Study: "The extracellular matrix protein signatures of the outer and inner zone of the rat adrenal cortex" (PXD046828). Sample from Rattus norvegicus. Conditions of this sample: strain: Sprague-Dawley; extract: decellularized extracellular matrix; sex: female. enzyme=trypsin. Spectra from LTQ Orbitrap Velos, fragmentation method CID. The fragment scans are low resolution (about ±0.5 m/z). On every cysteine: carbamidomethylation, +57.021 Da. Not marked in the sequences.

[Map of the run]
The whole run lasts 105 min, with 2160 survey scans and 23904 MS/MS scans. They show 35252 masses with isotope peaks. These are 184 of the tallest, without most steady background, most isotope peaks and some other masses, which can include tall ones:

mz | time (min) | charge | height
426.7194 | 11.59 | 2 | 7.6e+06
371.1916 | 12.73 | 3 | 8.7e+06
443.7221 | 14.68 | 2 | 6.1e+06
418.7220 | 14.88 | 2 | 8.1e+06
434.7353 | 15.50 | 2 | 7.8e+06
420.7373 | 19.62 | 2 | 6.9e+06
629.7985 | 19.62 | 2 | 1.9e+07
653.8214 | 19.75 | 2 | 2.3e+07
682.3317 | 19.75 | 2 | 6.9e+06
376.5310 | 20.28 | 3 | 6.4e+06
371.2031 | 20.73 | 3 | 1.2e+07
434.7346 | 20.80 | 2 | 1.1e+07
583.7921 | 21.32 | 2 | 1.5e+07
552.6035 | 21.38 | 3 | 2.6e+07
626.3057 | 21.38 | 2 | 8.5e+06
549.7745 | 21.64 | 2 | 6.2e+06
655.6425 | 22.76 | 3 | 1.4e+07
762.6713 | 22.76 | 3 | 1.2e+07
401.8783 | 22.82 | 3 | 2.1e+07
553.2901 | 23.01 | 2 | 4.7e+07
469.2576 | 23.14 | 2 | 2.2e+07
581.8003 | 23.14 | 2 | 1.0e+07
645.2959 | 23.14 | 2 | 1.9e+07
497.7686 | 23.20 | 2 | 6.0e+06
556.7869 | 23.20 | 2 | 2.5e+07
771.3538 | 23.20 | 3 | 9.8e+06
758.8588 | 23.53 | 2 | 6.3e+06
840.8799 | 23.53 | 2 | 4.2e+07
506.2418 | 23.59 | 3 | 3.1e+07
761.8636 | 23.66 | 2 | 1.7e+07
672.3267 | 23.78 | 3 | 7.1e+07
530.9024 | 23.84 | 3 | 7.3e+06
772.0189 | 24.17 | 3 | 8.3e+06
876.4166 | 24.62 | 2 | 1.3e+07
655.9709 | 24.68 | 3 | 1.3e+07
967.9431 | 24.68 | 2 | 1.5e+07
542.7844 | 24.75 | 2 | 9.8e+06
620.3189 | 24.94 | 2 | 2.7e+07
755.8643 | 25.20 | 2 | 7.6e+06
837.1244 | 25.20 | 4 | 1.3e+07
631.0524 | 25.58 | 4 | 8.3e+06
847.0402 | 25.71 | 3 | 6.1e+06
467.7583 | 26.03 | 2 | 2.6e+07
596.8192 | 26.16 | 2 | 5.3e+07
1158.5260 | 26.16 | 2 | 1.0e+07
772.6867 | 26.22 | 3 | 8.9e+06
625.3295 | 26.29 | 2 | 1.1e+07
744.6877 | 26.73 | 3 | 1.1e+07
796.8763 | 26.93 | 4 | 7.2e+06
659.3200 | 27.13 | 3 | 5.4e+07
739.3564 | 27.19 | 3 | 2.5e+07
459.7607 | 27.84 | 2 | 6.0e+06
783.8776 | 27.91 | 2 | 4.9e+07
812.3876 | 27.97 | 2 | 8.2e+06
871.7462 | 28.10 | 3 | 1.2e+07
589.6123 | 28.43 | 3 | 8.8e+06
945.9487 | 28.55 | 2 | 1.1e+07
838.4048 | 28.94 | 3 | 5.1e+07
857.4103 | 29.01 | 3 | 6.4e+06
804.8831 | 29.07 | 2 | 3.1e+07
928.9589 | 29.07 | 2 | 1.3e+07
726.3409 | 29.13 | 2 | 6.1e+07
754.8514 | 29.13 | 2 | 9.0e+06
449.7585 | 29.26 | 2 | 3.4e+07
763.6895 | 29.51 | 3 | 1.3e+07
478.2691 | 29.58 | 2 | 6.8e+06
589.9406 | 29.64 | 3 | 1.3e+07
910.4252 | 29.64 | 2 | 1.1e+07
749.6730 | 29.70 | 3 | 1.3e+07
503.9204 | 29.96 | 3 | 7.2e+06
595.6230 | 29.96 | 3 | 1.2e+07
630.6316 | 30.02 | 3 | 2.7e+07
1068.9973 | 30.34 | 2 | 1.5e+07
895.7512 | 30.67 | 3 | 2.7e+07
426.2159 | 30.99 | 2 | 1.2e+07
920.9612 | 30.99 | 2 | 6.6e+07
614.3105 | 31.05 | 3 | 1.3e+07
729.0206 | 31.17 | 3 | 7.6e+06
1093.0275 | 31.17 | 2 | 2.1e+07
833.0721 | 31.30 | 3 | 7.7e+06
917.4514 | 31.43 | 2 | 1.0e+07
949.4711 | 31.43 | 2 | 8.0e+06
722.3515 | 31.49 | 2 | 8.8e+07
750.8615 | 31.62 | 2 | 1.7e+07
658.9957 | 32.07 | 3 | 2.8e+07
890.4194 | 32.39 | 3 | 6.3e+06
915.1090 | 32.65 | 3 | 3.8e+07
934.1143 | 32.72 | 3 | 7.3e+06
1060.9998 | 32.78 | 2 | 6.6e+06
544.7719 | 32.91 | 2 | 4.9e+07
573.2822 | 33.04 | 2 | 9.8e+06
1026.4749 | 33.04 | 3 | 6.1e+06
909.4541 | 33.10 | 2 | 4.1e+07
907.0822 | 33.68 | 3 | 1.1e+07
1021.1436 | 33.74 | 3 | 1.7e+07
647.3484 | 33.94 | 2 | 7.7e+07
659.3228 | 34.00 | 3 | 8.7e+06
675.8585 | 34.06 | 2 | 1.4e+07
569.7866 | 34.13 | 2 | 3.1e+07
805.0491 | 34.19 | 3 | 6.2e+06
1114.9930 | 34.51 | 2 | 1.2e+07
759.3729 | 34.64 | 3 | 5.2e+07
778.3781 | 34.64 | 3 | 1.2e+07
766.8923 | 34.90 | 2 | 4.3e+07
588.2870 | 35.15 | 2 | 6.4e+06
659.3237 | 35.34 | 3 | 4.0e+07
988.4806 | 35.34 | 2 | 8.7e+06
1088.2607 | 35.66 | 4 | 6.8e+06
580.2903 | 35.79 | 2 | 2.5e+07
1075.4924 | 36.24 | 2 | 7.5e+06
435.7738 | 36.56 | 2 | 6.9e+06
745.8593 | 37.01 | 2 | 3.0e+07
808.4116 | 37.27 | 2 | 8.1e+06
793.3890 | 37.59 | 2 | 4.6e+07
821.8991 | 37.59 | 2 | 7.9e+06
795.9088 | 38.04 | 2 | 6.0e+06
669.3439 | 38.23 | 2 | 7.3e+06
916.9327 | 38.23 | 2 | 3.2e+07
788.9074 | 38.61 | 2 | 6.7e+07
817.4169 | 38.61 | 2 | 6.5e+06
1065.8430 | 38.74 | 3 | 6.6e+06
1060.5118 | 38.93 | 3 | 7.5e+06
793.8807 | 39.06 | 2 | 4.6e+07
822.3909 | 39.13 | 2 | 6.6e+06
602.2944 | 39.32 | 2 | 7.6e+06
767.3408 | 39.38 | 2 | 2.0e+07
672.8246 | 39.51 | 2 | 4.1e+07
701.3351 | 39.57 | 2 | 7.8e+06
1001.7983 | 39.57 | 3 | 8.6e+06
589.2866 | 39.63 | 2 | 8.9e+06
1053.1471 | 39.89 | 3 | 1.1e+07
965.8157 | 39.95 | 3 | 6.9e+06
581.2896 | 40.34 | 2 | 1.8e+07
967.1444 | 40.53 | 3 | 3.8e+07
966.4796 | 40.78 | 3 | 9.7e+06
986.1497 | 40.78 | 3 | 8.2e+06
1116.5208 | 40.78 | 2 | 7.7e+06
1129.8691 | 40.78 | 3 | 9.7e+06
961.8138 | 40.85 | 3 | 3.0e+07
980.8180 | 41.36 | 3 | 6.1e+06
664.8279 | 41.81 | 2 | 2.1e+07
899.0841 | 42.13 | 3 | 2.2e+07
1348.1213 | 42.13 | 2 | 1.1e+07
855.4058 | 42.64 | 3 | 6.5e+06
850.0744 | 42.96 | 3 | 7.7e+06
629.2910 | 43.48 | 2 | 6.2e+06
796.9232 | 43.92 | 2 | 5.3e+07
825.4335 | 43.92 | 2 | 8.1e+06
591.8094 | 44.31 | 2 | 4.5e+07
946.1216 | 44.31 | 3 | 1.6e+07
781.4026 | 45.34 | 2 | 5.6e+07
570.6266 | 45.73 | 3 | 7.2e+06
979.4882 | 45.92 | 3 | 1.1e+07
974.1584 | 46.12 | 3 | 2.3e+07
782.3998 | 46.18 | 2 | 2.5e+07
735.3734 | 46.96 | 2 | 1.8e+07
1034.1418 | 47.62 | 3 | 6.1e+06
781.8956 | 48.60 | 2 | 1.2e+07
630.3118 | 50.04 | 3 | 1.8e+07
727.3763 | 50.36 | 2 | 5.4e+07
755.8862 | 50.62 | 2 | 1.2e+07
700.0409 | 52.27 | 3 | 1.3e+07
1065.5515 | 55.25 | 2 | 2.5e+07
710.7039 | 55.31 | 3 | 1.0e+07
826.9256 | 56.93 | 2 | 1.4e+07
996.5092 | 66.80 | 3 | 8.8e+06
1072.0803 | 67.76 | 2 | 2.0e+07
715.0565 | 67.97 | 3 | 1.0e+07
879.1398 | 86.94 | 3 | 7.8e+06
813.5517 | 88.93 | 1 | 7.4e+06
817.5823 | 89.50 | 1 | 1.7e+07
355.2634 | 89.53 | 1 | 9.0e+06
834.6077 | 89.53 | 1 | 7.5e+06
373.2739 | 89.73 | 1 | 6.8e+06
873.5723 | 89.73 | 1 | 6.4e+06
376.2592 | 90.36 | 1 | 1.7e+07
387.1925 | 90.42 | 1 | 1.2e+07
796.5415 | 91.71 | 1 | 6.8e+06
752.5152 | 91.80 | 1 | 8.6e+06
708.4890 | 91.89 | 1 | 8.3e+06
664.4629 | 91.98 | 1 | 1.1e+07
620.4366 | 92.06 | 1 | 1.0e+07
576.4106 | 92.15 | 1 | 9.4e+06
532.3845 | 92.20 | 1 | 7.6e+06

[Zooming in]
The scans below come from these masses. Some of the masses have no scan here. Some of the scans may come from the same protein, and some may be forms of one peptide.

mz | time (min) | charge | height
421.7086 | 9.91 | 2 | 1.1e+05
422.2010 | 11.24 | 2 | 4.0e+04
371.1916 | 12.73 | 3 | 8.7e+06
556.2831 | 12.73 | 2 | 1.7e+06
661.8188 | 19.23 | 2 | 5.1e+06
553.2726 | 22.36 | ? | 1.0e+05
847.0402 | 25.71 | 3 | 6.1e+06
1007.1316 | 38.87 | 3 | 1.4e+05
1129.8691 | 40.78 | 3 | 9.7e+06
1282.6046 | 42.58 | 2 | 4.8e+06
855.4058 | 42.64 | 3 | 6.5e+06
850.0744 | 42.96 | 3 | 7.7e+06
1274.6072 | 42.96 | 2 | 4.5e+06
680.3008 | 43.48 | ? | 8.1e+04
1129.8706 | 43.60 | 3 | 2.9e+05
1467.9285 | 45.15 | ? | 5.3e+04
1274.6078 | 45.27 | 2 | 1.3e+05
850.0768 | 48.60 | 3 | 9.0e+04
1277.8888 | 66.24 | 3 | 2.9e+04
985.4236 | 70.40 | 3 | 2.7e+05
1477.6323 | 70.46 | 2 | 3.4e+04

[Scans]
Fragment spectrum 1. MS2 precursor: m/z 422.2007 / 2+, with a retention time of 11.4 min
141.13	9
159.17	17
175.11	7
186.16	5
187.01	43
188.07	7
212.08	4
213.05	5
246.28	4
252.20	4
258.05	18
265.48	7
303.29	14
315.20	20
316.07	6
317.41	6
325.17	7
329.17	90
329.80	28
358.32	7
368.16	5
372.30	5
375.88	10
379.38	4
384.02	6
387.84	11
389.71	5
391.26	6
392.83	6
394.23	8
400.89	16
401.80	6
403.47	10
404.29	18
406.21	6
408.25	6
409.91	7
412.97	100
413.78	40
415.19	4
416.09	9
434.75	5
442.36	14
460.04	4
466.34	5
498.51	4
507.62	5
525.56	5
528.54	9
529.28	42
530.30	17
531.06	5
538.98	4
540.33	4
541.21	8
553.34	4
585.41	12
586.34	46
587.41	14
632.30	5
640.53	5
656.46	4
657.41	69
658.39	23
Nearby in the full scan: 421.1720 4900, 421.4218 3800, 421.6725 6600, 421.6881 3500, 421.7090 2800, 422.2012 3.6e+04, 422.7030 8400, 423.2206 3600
Sequence: GEAGPQ(+0.98)GAR
Certainty: 98%
Source protein: Collagen alpha-1(I) chain (Col1a1, P02454)
Assignments:
159.17	a2
175.11	y1
187.01	b2
246.28	y2
258.05	b3
303.29	y3
315.20	b4
329.17	y7^2+
394.23	b5-H2O
412.97	prec-H2O^2+
415.19	y4-NH3
529.28	y5
530.30	y5 13C
541.21	b6
586.34	y6
587.41	y6 13C
657.41	y7
658.39	y7 13C

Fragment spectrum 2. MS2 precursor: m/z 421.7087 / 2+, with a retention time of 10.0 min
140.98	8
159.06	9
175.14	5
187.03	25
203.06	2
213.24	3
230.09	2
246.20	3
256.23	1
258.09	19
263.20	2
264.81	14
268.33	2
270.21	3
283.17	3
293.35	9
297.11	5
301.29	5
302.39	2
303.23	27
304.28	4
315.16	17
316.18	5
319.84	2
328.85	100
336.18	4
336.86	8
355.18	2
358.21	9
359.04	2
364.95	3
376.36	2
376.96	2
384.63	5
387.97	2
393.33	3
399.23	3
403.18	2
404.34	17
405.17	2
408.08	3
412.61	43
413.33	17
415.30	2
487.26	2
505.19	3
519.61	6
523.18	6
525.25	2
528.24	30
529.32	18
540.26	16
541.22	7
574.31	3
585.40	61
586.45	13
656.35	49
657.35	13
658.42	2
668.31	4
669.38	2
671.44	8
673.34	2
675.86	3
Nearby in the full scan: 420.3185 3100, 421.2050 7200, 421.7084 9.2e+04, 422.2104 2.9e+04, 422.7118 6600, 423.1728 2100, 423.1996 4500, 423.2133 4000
Relative to scan 1, the neutral mass is about 0.98 Da lighter. The peaks in common include that scan's b2, b3, b4, y1, y2, y3 and y7^2+.
Sequence: GEAGPQGAR
Certainty: 99%
Source protein: Collagen alpha-1(I) chain (Col1a1, P02454)
Assignments:
159.06	a2
175.14	y1
187.03	b2
230.09	a3
246.20	y2
258.09	b3
264.81	y5^2+
293.35	y6^2+
297.11	b4-H2O
303.23	y3
315.16	b4
328.85	y7^2+
412.61	prec-H2O^2+
523.18	b6-NH3
528.24	y5
540.26	b6
541.22	b6 13C
585.40	y6
586.45	y6 13C
656.35	y7
657.35	y7 13C
668.31	b8
669.38	b8 13C

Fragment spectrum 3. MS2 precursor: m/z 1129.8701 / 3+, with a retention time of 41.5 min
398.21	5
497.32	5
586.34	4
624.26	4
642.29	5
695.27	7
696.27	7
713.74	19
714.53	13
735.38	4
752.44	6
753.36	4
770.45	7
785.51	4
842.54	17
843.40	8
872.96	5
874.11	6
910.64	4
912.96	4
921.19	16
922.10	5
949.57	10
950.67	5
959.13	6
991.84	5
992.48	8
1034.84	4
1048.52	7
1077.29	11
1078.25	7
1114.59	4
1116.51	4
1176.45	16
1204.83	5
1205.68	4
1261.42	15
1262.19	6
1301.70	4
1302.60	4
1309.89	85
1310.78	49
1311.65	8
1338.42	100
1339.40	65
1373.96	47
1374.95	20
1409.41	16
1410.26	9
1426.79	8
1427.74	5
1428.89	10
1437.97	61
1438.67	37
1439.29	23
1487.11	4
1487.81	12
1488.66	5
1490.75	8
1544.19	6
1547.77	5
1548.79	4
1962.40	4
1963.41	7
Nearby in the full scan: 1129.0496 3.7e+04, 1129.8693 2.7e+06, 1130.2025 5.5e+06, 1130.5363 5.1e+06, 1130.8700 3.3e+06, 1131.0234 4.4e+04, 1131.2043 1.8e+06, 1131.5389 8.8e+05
Sequence: unknown

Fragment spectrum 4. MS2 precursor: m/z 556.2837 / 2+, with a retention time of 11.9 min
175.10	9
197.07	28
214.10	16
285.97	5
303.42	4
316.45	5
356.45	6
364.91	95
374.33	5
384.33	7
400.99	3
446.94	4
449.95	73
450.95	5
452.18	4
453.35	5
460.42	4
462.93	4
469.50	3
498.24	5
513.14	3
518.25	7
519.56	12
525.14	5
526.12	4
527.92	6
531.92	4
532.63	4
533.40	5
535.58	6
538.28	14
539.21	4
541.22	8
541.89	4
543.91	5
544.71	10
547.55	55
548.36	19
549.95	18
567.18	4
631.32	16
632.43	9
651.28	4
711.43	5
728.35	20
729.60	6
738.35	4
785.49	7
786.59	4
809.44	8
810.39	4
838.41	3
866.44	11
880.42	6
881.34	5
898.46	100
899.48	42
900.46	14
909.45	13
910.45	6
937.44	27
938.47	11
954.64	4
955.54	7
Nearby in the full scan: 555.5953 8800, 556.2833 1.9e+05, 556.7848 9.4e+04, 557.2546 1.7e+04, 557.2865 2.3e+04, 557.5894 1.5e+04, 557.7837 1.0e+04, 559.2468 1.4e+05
Sequence: GRP(+15.99)GPP(+15.99)GSAGAR
Certainty: 75%
Close rivals: none of these (25%)
Source protein: Collagen alpha-1(I) chain (Col1a1, P02454), if the peptide is right
Assignments:
175.10	y1
197.07	b2-NH3
214.10	b2
364.91	y8^2+
374.33	y4
449.95	y10^2+
453.35	a5
518.25	y6
547.55	prec-H2O^2+
631.32	y7
632.43	y7 13C
651.28	b7
711.43	y8-NH3
728.35	y8
738.35	b8
785.49	y9
786.59	y9 13C
809.44	b9
810.39	b9 13C
838.41	a10
866.44	b10
880.42	y10-H2O
898.46	y10
899.48	y10 13C
909.45	a11
937.44	b11
938.47	b11 13C

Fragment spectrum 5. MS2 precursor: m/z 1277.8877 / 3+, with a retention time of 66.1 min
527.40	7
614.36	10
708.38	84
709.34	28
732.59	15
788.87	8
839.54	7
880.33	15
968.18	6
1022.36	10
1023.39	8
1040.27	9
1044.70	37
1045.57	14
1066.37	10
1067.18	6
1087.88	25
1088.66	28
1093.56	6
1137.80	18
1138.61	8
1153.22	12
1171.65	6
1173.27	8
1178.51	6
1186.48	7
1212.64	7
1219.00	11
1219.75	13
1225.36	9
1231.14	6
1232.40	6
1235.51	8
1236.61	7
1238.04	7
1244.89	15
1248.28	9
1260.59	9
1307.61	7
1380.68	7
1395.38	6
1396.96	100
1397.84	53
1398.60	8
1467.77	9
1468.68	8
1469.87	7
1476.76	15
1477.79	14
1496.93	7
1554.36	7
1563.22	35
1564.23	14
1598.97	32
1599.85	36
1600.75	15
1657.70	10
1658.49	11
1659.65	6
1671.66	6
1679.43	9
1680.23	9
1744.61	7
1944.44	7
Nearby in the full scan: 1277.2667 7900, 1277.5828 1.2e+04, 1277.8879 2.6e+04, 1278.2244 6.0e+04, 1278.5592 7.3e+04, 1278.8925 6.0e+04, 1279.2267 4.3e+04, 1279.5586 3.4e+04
Sequence: EGECCPFCPEEYVSPDAEVIGVEGPKGDP(+15.99)GPQGPR
Certainty: 25%
Close rivals: EGECCPFCPEEYVSPDAEVIGVEGP(+15.99)KGDPGPQGPR (10%); none of these (65%)
The peaks do not settle the modification site.
Source protein: Collagen alpha-1(I) chain (Col1a1, P02454), if the peptide is right
Assignments for the leading candidate:
732.59	y15^2+
839.54	y8
880.33	b7
1022.36	b8-H2O
1023.39	b8-H2O 13C
1040.27	b8
1044.70	y21^2+
1066.37	y30^3+
1087.88	y22^2+
1137.80	y23^2+
1173.27	y32^3+
1178.51	y12
1219.00	y24^2+
1307.61	y13
1395.38	b11
1396.96	y27^2+
1467.77	y28-H2O^2+
1476.76	y28^2+
1598.97	y30^2+
1657.70	b13
1744.61	b14

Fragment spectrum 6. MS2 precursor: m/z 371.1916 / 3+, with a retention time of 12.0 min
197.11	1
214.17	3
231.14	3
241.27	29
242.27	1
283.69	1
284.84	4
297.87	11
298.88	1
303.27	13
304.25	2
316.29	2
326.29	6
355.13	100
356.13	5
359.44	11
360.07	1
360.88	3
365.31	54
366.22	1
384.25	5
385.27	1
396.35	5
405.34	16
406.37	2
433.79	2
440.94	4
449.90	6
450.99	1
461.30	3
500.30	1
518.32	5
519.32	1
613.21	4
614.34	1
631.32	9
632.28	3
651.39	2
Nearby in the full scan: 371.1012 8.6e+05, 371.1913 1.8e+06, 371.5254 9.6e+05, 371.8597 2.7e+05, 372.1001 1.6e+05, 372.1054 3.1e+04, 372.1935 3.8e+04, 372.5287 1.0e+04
Sequence: GRP(+15.99)GPP(+15.99)GSAGAR
Certainty: 75%
Close rivals: none of these (25%)
Source protein: Collagen alpha-1(I) chain (Col1a1, P02454), if the peptide is right
Assignments:
214.17	b2
231.14	y5^2+
241.27	b5^2+
297.87	b6^2+
303.27	y3
326.29	b7^2+
384.25	b4
385.27	b4 13C
396.35	b9-H2O^2+
405.34	b9^2+
449.90	y10^2+
461.30	y5
518.32	y6
519.32	y6 13C
631.32	y7
632.28	y7 13C
651.39	b7

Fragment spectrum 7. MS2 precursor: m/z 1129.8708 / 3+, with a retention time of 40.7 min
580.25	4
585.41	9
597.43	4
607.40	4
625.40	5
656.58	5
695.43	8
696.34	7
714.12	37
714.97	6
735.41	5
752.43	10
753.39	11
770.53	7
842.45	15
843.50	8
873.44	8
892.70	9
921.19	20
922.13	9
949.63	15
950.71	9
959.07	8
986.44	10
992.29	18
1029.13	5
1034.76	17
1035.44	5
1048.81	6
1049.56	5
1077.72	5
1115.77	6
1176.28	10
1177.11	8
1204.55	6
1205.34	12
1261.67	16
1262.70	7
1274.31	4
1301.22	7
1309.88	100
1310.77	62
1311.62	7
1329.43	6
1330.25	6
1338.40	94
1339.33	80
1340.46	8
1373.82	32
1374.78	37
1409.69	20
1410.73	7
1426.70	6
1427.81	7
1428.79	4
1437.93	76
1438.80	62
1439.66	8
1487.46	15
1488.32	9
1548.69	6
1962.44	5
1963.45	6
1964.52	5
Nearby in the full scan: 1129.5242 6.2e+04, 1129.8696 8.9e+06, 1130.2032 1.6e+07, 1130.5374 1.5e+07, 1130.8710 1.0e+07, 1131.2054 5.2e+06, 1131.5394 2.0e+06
Sequence: unassigned

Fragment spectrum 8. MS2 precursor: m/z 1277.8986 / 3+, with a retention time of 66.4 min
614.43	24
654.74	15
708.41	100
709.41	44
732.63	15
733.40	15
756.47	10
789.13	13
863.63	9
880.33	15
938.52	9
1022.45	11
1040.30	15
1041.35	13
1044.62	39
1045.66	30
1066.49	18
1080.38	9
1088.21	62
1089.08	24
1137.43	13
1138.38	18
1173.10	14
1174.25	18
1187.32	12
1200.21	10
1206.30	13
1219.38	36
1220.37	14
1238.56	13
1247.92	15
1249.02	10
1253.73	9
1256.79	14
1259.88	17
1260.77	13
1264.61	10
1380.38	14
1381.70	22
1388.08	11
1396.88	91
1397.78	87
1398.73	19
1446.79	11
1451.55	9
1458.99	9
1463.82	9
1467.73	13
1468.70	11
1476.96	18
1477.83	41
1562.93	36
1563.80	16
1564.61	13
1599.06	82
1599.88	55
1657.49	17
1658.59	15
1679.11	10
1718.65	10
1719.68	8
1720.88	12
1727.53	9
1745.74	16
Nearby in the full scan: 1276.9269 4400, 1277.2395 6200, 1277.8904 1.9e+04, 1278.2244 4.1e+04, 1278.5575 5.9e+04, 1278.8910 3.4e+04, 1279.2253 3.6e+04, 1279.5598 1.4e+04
Sequence: EGECCPFCPEEYVSPDAEVIGVEGP(+15.99)KGDPGPQGPR
Certainty: 25%
Close rivals: EGECCPFCPEEYVSPDAEVIGVEGPKGDP(+15.99)GPQGPR (10%); none of these (65%)
The peaks do not settle the modification site.
Source protein: Collagen alpha-1(I) chain (Col1a1, P02454), if the peptide is right
Assignments for the leading candidate:
708.41	y7
709.41	y7 13C
732.63	y15^2+
733.40	b6
789.13	y16^2+
880.33	b7 or y9
938.52	y19^2+
1040.30	b8
1044.62	y21^2+
1066.49	y30^3+
1088.21	y22^2+
1137.43	b9
1173.10	y32^3+
1219.38	y24^2+
1396.88	y27^2+
1446.79	y15-NH3
1463.82	y15
1467.73	b26-H2O^2+ or y28-H2O^2+
1476.96	y28^2+ or b26^2+
1562.93	b28^2+
1599.06	y30^2+
1657.49	b13
1658.59	b13 13C
1679.11	y31^2+ or b31-H2O^2+

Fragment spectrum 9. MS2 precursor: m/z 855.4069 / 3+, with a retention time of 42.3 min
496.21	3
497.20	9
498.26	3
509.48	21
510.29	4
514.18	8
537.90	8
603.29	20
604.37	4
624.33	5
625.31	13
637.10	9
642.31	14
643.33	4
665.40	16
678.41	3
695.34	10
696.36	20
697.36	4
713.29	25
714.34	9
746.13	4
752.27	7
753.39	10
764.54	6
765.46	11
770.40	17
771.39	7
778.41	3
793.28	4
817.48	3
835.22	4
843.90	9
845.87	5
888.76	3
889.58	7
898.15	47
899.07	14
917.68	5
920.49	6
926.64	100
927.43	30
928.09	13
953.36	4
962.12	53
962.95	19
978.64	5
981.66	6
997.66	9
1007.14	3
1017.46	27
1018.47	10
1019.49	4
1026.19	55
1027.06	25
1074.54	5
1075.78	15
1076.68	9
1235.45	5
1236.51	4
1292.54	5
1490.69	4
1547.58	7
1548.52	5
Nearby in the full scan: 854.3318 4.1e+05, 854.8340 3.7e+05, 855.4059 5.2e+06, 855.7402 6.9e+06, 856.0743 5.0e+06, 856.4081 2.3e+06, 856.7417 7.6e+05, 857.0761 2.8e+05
Sequence: GNDGAVGAAGPP(+15.99)GPTGPTGP(+15.99)P(+15.99)GFP(+15.99)GAAGAK
Certainty: 35%
Close rivals: none of these (65%)
Source protein: Collagen alpha-1(I) chain (Col1a1, P02454), if the peptide is right
Assignments:
496.21	b6-H2O
497.20	b6-NH3
498.26	b6-NH3 13C
509.48	y11^2+
514.18	b6
537.90	y12^2+
624.33	b8-H2O
625.31	b8-NH3
637.10	y14^2+
642.31	b8
643.33	b8 13C
665.40	y15^2+
695.34	b17^2+ or b9-H2O
696.36	b9-NH3
697.36	b9-NH3 13C
713.29	b9
714.34	b9 13C
746.13	b18^2+
752.27	b10-H2O
753.39	b10-NH3
764.54	y17^2+
765.46	b19-H2O^2+
770.40	b10
771.39	b10 13C
898.15	y20^2+
926.64	y21^2+
962.12	y22^2+
997.66	y23^2+
1017.46	y11
1018.47	y11 13C
1026.19	y24^2+
1075.78	y25^2+
1235.45	b15
1236.51	b15 13C
1292.54	b16
1490.69	b18
1547.58	b19
1548.52	b19 13C

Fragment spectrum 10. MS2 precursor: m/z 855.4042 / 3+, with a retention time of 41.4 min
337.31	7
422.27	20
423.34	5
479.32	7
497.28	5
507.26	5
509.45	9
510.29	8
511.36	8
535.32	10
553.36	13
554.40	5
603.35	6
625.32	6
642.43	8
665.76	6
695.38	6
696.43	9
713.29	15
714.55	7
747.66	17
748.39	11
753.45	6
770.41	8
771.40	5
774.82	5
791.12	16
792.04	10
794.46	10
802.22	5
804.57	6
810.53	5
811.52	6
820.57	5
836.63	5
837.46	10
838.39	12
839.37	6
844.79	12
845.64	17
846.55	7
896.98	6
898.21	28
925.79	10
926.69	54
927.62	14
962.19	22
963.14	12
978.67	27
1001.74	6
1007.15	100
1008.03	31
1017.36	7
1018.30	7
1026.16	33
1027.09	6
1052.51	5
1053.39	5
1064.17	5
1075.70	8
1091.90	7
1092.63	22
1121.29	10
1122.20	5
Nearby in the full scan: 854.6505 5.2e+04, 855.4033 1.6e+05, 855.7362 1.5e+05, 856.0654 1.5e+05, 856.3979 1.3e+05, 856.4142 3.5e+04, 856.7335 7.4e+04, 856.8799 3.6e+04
Sequence: no reliable match

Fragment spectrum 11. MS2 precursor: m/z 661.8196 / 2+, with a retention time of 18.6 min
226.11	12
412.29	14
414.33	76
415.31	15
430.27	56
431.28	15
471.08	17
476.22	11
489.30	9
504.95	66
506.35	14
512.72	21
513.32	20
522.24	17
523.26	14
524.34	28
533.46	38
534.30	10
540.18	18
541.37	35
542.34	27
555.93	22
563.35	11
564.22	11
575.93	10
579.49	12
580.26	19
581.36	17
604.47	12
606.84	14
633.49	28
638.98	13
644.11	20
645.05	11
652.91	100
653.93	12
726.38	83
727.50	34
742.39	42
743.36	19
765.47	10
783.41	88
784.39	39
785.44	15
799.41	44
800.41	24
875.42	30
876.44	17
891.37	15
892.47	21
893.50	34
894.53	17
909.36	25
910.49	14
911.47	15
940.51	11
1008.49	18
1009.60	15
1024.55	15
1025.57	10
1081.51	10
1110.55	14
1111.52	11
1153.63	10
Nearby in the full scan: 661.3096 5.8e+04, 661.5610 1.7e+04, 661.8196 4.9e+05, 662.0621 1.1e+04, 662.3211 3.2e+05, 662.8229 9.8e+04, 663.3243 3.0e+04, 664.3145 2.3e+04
Sequence: GPSGP(+15.99)QGPSGAP(+15.99)GPK
Certainty: 55%
Close rivals: GPSGPQGPSGAP(+15.99)GP(+15.99)K (10%); GP(+15.99)SGPQGPSGAP(+15.99)GPK (5%); none of these (30%)
The peaks do not settle the modification site.
Source protein: Collagen alpha-1(I) chain (Col1a1, P02454), if the peptide is right
Assignments for the leading candidate:
226.11	y2-H2O
412.29	b5
414.33	y4
415.31	y4 13C
512.72	y11^2+
522.24	b6-H2O
524.34	y6-H2O
540.18	b6
541.37	y12^2+
542.34	y6
580.26	b7-NH3
633.49	y14^2+
652.91	prec-H2O^2+
726.38	y8
727.50	y8 13C
783.41	y9
784.39	y9 13C
891.37	b11-H2O
892.47	b11-NH3
909.36	b11
910.49	b11 13C
911.47	y10
1024.55	y11
1025.57	y11 13C
1081.51	y12

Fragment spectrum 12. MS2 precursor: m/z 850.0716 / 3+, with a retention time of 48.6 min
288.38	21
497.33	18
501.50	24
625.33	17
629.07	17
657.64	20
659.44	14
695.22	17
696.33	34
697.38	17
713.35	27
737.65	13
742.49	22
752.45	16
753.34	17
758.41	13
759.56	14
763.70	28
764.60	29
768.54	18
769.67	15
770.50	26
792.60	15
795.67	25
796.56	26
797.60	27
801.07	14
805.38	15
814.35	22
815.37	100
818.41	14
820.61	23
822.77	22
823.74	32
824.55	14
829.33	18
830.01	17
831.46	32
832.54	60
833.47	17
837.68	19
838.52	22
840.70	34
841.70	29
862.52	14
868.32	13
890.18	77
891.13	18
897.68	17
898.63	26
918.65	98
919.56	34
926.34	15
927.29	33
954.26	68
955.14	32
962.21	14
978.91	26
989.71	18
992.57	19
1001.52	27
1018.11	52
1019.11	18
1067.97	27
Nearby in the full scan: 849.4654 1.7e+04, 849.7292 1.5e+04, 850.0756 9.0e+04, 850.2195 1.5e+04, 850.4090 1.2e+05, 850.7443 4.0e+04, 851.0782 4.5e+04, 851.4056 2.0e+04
Sequence: GNDGAVGAAGPP(+15.99)GPTGPTGPP(+15.99)GFP(+15.99)GAAGAK
Certainty: 25%
Close rivals: GNDGAVGAAGPPGP(+15.99)TGPTGPP(+15.99)GFP(+15.99)GAAGAK (5%); none of these (70%)
The peaks do not settle the modification site.
Source protein: Collagen alpha-1(I) chain (Col1a1, P02454), if the peptide is right
Assignments for the leading candidate:
501.50	y11^2+
629.07	y14^2+
657.64	y15^2+
696.33	b9-NH3
697.38	b9-NH3 13C
713.35	b9
752.45	b10-H2O
753.34	b10-NH3
770.50	b10
890.18	y20^2+
918.65	y21^2+
954.26	y22^2+
989.71	y23^2+
1001.52	y11
1018.11	y24^2+

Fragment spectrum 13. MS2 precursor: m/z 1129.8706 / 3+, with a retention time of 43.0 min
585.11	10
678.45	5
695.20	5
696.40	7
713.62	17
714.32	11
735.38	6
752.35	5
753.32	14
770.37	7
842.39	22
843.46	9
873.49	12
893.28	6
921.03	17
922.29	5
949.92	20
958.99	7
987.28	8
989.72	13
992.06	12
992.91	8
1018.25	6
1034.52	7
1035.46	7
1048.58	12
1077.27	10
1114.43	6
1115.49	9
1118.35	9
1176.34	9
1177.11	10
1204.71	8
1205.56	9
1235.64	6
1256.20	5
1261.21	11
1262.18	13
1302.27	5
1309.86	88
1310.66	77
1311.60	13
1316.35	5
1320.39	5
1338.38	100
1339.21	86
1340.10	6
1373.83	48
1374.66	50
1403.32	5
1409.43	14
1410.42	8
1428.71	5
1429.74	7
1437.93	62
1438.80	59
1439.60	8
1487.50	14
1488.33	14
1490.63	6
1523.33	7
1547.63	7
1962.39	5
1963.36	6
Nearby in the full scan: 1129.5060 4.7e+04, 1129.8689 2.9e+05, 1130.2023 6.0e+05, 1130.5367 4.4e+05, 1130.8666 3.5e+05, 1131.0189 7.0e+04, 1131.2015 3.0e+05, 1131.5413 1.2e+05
Sequence: no confident match

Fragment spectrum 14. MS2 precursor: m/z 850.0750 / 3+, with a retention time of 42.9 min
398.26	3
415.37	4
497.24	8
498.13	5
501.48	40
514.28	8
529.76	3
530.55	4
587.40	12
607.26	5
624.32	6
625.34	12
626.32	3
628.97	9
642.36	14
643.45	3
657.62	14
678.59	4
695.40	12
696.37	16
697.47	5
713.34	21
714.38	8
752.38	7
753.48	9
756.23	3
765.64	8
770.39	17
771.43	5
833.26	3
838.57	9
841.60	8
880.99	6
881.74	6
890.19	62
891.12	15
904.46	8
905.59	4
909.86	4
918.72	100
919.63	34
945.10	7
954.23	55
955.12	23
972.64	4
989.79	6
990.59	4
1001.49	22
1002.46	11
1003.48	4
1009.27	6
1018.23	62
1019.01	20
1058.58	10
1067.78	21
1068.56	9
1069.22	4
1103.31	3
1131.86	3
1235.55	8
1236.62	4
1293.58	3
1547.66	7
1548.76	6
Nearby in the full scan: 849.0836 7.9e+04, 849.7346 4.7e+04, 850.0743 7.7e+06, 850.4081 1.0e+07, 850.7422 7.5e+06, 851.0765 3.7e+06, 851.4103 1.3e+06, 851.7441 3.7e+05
Sequence: GNDGAVGAAGPP(+15.99)GPTGPTGPP(+15.99)GFP(+15.99)GAAGAK
Certainty: 35%
Close rivals: none of these (65%)
Source protein: Collagen alpha-1(I) chain (Col1a1, P02454), if the peptide is right
Assignments:
398.26	b5-NH3
497.24	b6-NH3
501.48	y11^2+
514.28	b6
529.76	y12^2+
587.40	y7
624.32	b8-H2O
625.34	b8-NH3
626.32	b8-NH3 13C
628.97	y14^2+
642.36	b8
643.45	b8 13C
657.62	y15^2+
695.40	b9-H2O or b17^2+
696.37	b9-NH3
697.47	b9-NH3 13C
713.34	b9
714.38	b9 13C
752.38	b10-H2O
765.64	b19-H2O^2+
770.39	b10
771.43	b10 13C
841.60	y19^2+
880.99	y20-H2O^2+
890.19	y20^2+
904.46	y10
905.59	y10 13C
918.72	y21^2+
945.10	y22-H2O^2+
954.23	y22^2+
972.64	b23-H2O^2+
989.79	y23^2+
1001.49	y11
1002.46	y11 13C
1018.23	y24^2+
1058.58	y12
1067.78	y25^2+
1103.31	y26^2+
1131.86	y27^2+
1235.55	b15
1236.62	b15 13C
1547.66	b19
1548.76	b19 13C

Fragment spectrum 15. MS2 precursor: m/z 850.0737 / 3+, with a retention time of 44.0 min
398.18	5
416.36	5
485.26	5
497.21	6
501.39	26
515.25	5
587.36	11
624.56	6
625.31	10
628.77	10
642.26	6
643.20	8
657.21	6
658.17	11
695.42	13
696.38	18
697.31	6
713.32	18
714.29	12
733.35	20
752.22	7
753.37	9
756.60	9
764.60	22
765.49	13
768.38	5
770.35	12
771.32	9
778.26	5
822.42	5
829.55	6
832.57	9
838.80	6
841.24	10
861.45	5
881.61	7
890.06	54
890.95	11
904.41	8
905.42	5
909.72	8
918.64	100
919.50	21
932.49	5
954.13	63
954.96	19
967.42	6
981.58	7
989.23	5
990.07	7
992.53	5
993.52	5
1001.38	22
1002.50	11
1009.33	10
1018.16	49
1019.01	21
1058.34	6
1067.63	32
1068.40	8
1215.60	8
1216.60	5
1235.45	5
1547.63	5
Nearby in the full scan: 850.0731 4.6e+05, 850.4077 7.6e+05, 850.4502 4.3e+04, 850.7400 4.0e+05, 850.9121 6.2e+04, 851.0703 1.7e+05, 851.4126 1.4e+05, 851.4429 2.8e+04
Sequence: GNDGAVGAAGPP(+15.99)GPTGPTGPP(+15.99)GFP(+15.99)GAAGAK
Certainty: 35%
Close rivals: none of these (65%)
Source protein: Collagen alpha-1(I) chain (Col1a1, P02454), if the peptide is right
Assignments:
398.18	b5-NH3
497.21	b6-NH3
501.39	y11^2+
587.36	y7
625.31	b8-NH3
628.77	y14^2+
642.26	b8
657.21	y15^2+
695.42	b17^2+ or b9-H2O
696.38	b9-NH3
697.31	b9-NH3 13C
713.32	b9
753.37	b10-NH3
756.60	y17^2+
770.35	b10
832.57	y19-H2O^2+
841.24	y19^2+
890.06	y20^2+
904.41	y10
905.42	y10 13C
918.64	y21^2+
954.13	y22^2+
981.58	b23^2+
1001.38	y11
1002.50	y11 13C
1018.16	y24^2+
1067.63	y25^2+
1235.45	b15
1547.63	b19

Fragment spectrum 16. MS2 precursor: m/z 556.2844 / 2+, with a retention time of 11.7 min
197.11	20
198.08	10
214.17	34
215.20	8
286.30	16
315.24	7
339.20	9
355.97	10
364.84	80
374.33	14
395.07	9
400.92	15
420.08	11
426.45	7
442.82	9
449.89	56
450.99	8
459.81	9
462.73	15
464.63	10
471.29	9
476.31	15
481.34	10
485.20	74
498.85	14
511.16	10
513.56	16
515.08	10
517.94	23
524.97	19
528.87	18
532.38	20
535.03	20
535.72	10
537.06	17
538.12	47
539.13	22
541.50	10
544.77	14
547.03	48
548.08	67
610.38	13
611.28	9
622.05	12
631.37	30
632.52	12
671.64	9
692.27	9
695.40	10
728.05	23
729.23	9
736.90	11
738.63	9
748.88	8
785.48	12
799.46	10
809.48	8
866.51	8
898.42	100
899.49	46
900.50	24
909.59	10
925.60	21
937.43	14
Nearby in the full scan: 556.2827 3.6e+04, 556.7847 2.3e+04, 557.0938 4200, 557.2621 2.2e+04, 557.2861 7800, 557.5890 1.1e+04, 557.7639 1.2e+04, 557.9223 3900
Sequence: GRP(+15.99)GPP(+15.99)GSAGAR
Certainty: 75%
Close rivals: none of these (25%)
Source protein: Collagen alpha-1(I) chain (Col1a1, P02454), if the peptide is right
Assignments:
197.11	b2-NH3
214.17	b2
364.84	y8^2+
374.33	y4
449.89	y10^2+
481.34	b5
547.03	prec-H2O^2+
548.08	prec-NH3^2+
631.37	y7
632.52	y7 13C
785.48	y9
809.48	b9
866.51	b10
898.42	y10
899.49	y10 13C
937.43	b11

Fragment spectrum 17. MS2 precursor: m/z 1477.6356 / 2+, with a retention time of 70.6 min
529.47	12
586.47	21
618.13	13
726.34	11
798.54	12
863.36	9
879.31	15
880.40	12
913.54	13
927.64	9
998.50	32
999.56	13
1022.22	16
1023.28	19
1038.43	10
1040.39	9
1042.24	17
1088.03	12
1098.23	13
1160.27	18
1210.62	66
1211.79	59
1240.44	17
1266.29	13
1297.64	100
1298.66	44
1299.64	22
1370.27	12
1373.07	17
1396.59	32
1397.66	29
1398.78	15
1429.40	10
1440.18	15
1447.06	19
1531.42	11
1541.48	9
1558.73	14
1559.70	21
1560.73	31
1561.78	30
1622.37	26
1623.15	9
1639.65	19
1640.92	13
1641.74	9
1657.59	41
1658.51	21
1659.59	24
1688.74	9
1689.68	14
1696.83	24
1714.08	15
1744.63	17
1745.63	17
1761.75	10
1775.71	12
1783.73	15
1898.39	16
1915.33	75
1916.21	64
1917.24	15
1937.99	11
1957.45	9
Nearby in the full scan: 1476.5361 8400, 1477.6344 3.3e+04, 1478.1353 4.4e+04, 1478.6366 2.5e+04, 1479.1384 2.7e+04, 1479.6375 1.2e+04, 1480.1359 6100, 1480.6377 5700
Sequence: EGECCPFCPEEYVSPDAEVIGVEGPK
Certainty: 99%
Source protein: Collagen alpha-1(I) chain (Col1a1, P02454)
Assignments:
618.13	b5-H2O
798.54	y8
927.64	y9
998.50	y10
999.56	y10 13C
1022.22	b8-H2O
1038.43	y19^2+
1040.39	b8
1160.27	y21^2+
1210.62	y12
1211.79	y12 13C
1266.29	b10
1297.64	y13
1298.66	y13 13C
1396.59	y14
1397.66	y14 13C
1559.70	y15
1639.65	b13-H2O
1657.59	b13
1658.51	b13 13C
1688.74	y16
1744.63	b14
1745.63	b14 13C

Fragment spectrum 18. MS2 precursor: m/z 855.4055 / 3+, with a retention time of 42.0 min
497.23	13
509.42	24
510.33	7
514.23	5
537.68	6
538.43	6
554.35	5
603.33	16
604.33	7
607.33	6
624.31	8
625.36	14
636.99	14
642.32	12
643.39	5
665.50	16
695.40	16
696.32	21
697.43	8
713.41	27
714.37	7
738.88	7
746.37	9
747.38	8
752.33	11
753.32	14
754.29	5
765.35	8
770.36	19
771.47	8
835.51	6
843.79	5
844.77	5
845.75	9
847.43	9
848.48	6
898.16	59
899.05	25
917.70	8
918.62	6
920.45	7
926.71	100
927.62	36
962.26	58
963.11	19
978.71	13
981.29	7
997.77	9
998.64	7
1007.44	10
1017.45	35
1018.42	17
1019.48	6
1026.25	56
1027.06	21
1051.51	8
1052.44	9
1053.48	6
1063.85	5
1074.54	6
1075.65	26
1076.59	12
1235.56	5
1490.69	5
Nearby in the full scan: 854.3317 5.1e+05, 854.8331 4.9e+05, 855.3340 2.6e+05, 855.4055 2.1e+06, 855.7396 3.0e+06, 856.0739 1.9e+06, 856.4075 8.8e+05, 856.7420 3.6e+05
Sequence: GNDGAVGAAGPP(+15.99)GPTGPTGP(+15.99)P(+15.99)GFP(+15.99)GAAGAK
Certainty: 35%
Close rivals: none of these (65%)
Source protein: Collagen alpha-1(I) chain (Col1a1, P02454), if the peptide is right
Assignments:
497.23	b6-NH3
509.42	y11^2+
514.23	b6
624.31	b8-H2O
625.36	b8-NH3
636.99	y14^2+
642.32	b8
643.39	b8 13C
665.50	y15^2+
695.40	b17^2+ or b9-H2O
696.32	b9-NH3
697.43	b9-NH3 13C
713.41	b9
714.37	b9 13C
752.33	b10-H2O
753.32	b10-NH3
754.29	b10-NH3 13C
765.35	b19-H2O^2+
770.36	b10
771.47	b10 13C
898.16	y20^2+
917.70	y21-H2O^2+
926.71	y21^2+
962.26	y22^2+
997.77	y23^2+
1017.45	y11
1018.42	y11 13C
1026.25	y24^2+
1075.65	y25^2+
1235.56	b15
1490.69	b18

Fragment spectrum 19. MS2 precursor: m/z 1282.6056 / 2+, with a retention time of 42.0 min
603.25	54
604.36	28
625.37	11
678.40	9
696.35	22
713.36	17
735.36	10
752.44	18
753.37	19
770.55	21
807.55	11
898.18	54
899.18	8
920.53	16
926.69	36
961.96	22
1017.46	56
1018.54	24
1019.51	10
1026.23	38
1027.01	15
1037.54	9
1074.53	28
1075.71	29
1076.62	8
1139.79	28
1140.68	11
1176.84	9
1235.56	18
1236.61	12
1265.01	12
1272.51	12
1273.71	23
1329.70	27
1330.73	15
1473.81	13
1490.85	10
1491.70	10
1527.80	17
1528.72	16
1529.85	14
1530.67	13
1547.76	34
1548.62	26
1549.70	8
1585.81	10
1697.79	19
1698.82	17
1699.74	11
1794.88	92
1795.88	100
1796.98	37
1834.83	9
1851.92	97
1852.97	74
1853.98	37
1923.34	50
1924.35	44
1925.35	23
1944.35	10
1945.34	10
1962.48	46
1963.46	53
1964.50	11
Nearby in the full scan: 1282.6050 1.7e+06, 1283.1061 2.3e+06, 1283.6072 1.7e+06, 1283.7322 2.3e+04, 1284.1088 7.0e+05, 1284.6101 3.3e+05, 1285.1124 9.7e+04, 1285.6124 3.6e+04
Sequence: GNDGAVGAAGPP(+15.99)GPTGPTGP(+15.99)P(+15.99)GFP(+15.99)GAAGAK
Certainty: 40%
Close rivals: none of these (60%)
Source protein: Collagen alpha-1(I) chain (Col1a1, P02454), if the peptide is right
Assignments:
625.37	b8-NH3
696.35	b9-NH3
713.36	b9
752.44	b10-H2O
753.37	b10-NH3
898.18	y20^2+
926.69	y21^2+
961.96	y22^2+
1017.46	y11
1018.54	y11 13C
1026.23	y24^2+
1037.54	b13
1074.53	y12
1075.71	y25^2+
1139.79	y27^2+
1235.56	b15
1236.61	b15 13C
1272.51	y14
1273.71	prec-H2O^2+
1329.70	y15
1330.73	y15 13C
1490.85	b18
1491.70	b18 13C
1527.80	y17
1528.72	y17 13C
1547.76	b19
1548.62	b19 13C
1697.79	y19
1698.82	y19 13C
1794.88	y20
1795.88	y20 13C
1851.92	y21
1852.97	y21 13C

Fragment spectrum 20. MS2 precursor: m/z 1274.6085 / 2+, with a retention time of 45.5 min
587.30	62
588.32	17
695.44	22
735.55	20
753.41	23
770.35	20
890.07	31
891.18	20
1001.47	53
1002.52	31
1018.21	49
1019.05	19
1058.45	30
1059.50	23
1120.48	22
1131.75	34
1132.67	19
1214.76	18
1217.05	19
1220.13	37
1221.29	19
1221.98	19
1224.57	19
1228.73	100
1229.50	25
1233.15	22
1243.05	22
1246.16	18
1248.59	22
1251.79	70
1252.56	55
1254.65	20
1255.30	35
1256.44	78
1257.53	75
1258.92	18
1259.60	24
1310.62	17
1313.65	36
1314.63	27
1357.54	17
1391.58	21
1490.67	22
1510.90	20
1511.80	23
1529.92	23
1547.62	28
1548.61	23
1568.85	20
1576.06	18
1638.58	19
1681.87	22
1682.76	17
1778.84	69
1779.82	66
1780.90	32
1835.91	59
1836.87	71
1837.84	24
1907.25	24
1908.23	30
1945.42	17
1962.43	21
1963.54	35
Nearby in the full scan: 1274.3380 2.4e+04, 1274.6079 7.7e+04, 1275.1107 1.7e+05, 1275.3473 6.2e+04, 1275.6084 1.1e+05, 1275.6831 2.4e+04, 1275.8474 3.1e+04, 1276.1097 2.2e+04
Sequence: GNDGAVGAAGPP(+15.99)GPTGPTGPP(+15.99)GFP(+15.99)GAAGAK
Certainty: 35%
Close rivals: none of these (65%)
Source protein: Collagen alpha-1(I) chain (Col1a1, P02454), if the peptide is right
Assignments:
587.30	y7
588.32	y7 13C
753.41	b10-NH3
770.35	b10
890.07	y20^2+
1001.47	y11
1002.52	y11 13C
1018.21	y24^2+
1058.45	y12
1059.50	y12 13C
1131.75	y27^2+
1246.16	y29^2+
1256.44	y14
1257.53	y14 13C
1313.65	y15
1314.63	y15 13C
1490.67	b18
1511.80	y17
1547.62	b19
1548.61	b19 13C
1568.85	y18
1681.87	y19
1682.76	y19 13C
1778.84	y20
1779.82	y20 13C
1835.91	y21
1836.87	y21 13C

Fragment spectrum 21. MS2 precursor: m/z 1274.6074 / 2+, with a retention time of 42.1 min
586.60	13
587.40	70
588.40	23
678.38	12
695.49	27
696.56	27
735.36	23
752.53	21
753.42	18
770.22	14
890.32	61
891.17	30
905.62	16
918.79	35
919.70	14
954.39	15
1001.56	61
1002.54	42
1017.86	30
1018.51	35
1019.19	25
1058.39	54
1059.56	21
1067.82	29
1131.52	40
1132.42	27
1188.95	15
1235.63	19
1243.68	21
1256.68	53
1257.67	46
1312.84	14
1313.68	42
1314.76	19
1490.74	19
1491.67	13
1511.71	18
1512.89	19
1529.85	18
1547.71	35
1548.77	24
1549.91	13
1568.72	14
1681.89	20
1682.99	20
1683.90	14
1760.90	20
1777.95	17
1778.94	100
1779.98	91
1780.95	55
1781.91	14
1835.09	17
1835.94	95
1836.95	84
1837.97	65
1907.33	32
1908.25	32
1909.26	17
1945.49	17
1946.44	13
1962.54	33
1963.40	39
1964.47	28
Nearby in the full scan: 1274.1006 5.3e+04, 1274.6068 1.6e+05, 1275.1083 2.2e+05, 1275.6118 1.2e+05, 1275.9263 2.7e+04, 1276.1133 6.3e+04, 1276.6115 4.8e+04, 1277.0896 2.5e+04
Sequence: GNDGAVGAAGPP(+15.99)GPTGPTGPP(+15.99)GFP(+15.99)GAAGAK
Certainty: 65%
Close rivals: none of these (35%)
Source protein: Collagen alpha-1(I) chain (Col1a1, P02454), if the peptide is right
Assignments:
587.40	y7
588.40	y7 13C
752.53	b10-H2O
890.32	y20^2+
918.79	y21^2+
1001.56	y11
1002.54	y11 13C
1067.82	y25^2+
1131.52	y27^2+
1235.63	b15
1256.68	y14
1257.67	y14 13C
1313.68	y15
1314.76	y15 13C
1490.74	b18
1491.67	b18 13C
1511.71	y17
1512.89	y17 13C
1547.71	b19
1548.77	b19 13C
1568.72	y18
1681.89	y19
1682.99	y19 13C
1760.90	y20-H2O
1778.94	y20
1779.98	y20 13C
1835.94	y21
1836.95	y21 13C

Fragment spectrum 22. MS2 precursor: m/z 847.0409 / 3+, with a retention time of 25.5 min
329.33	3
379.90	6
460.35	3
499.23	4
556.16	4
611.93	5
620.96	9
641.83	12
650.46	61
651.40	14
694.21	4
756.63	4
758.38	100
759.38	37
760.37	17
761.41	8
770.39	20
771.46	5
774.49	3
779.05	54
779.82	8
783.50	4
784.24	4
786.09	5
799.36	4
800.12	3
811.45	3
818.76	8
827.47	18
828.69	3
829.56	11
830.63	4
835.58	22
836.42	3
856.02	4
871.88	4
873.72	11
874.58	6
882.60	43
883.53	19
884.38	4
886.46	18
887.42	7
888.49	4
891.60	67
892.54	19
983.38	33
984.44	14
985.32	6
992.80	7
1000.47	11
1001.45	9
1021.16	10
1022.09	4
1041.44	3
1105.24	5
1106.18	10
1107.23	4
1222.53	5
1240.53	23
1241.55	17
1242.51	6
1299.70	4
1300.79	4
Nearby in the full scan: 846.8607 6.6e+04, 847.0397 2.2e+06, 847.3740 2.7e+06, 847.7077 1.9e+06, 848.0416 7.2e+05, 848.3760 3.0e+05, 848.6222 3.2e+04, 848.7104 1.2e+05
Sequence: GDTGPAGP(+15.99)KGEP(+15.99)GSP(+15.99)GENGAP(+15.99)GQMGPR
Certainty: 35%
Close rivals: none of these (65%)
Source protein: Collagen alpha-1(I) chain (Col1a1, P02454), if the peptide is right
Assignments:
329.33	y3
460.35	y4
499.23	b6
556.16	b7
620.96	b14^2+
650.46	y13^2+
758.38	y7
759.38	y7 13C
779.05	y16^2+
811.45	y8-H2O
827.47	b18^2+
829.56	y8
830.63	y8 13C
856.02	b19^2+
871.88	y18^2+
882.60	b20-H2O^2+
886.46	y9
887.42	y9 13C
891.60	b20^2+
983.38	b11
984.44	b11 13C
1000.47	y10
1001.45	y10 13C
1021.16	y21^2+
1105.24	y23^2+
1106.18	b24^2+
1222.53	b14-H2O
1240.53	b14
1299.70	y13
1300.79	y13 13C

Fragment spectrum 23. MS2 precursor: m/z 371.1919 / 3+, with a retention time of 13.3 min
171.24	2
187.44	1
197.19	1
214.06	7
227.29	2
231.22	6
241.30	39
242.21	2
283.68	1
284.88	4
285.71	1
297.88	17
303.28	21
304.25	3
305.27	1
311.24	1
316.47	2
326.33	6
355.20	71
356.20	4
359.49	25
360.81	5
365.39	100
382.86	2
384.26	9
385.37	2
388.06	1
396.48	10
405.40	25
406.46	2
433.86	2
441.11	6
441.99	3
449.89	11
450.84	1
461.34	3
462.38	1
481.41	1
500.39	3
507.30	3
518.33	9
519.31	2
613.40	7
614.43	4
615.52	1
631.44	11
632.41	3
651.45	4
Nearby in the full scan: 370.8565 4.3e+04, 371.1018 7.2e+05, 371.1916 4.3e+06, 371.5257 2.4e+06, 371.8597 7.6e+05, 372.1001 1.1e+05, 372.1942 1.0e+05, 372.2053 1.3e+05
Sequence: GRP(+15.99)GPP(+15.99)GSAGAR
Certainty: 70%
Close rivals: none of these (30%)
Source protein: Collagen alpha-1(I) chain (Col1a1, P02454), if the peptide is right
Assignments:
231.22	y5^2+
241.30	b5^2+
297.88	b6^2+
303.28	y3
326.33	b7^2+
360.81	b8-H2O^2+
384.26	b4
385.37	b4 13C
396.48	b9-H2O^2+
405.40	b9^2+
449.89	y10^2+
461.34	y5
462.38	y5 13C
518.33	y6
519.31	y6 13C
613.40	y7-H2O
631.44	y7
632.41	y7 13C
651.45	b7

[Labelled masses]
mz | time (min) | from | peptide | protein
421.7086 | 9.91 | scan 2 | GEAGPQGAR | Col1a1
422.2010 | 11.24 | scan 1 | GEAGPQ(+0.98)GAR | Col1a1
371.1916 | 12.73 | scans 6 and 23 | GRP(+15.99)GPP(+15.99)GSAGAR (uncertain) | Col1a1, if the peptide is right
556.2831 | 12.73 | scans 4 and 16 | GRP(+15.99)GPP(+15.99)GSAGAR (uncertain) | Col1a1, if the peptide is right
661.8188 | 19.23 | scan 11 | GPSGP(+15.99)QGPSGAP(+15.99)GPK (uncertain) | Col1a1, if the peptide is right
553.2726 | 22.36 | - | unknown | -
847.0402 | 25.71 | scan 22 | GDTGPAGP(+15.99)KGEP(+15.99)GSP(+15.99)GENGAP(+15.99)GQMGPR (only a guess) | Col1a1, if the peptide is right
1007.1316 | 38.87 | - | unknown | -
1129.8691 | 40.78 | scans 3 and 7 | unknown | -
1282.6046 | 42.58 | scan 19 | GNDGAVGAAGPP(+15.99)GPTGPTGP(+15.99)P(+15.99)GFP(+15.99)GAAGAK (only a guess) | Col1a1, if the peptide is right
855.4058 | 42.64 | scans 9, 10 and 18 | GNDGAVGAAGPP(+15.99)GPTGPTGP(+15.99)P(+15.99)GFP(+15.99)GAAGAK (only a guess) | Col1a1, if the peptide is right
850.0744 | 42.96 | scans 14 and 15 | GNDGAVGAAGPP(+15.99)GPTGPTGPP(+15.99)GFP(+15.99)GAAGAK (only a guess) | Col1a1, if the peptide is right
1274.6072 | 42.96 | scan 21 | GNDGAVGAAGPP(+15.99)GPTGPTGPP(+15.99)GFP(+15.99)GAAGAK (uncertain) | Col1a1, if the peptide is right
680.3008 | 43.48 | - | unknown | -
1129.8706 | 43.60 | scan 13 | unknown | -
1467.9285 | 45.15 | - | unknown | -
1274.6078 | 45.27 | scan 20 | GNDGAVGAAGPP(+15.99)GPTGPTGPP(+15.99)GFP(+15.99)GAAGAK (only a guess) | Col1a1, if the peptide is right
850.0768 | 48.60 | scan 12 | GNDGAVGAAGPP(+15.99)GPTGPTGPP(+15.99)GFP(+15.99)GAAGAK (only a guess) | Col1a1, if the peptide is right
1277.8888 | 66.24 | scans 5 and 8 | EGECCPFCPEEYVSPDAEVIGVEGP(+15.99)KGDPGPQGPR (only a guess) | Col1a1, if the peptide is right
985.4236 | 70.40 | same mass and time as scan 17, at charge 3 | EGECCPFCPEEYVSPDAEVIGVEGPK | Col1a1
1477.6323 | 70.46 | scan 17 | EGECCPFCPEEYVSPDAEVIGVEGPK | Col1a1

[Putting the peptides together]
- Scans 1, 2 and 17: 2 peptides of Collagen alpha-1(I) chain (Col1a1, P02454). These scans cover residues 79-104 and 342-350 of its 1453 residues. Scans 4, 5, 6, 8, 9, 11, 12, 14, 15, 16, 18, 19, 20, 21, 22 and 23 may belong here too.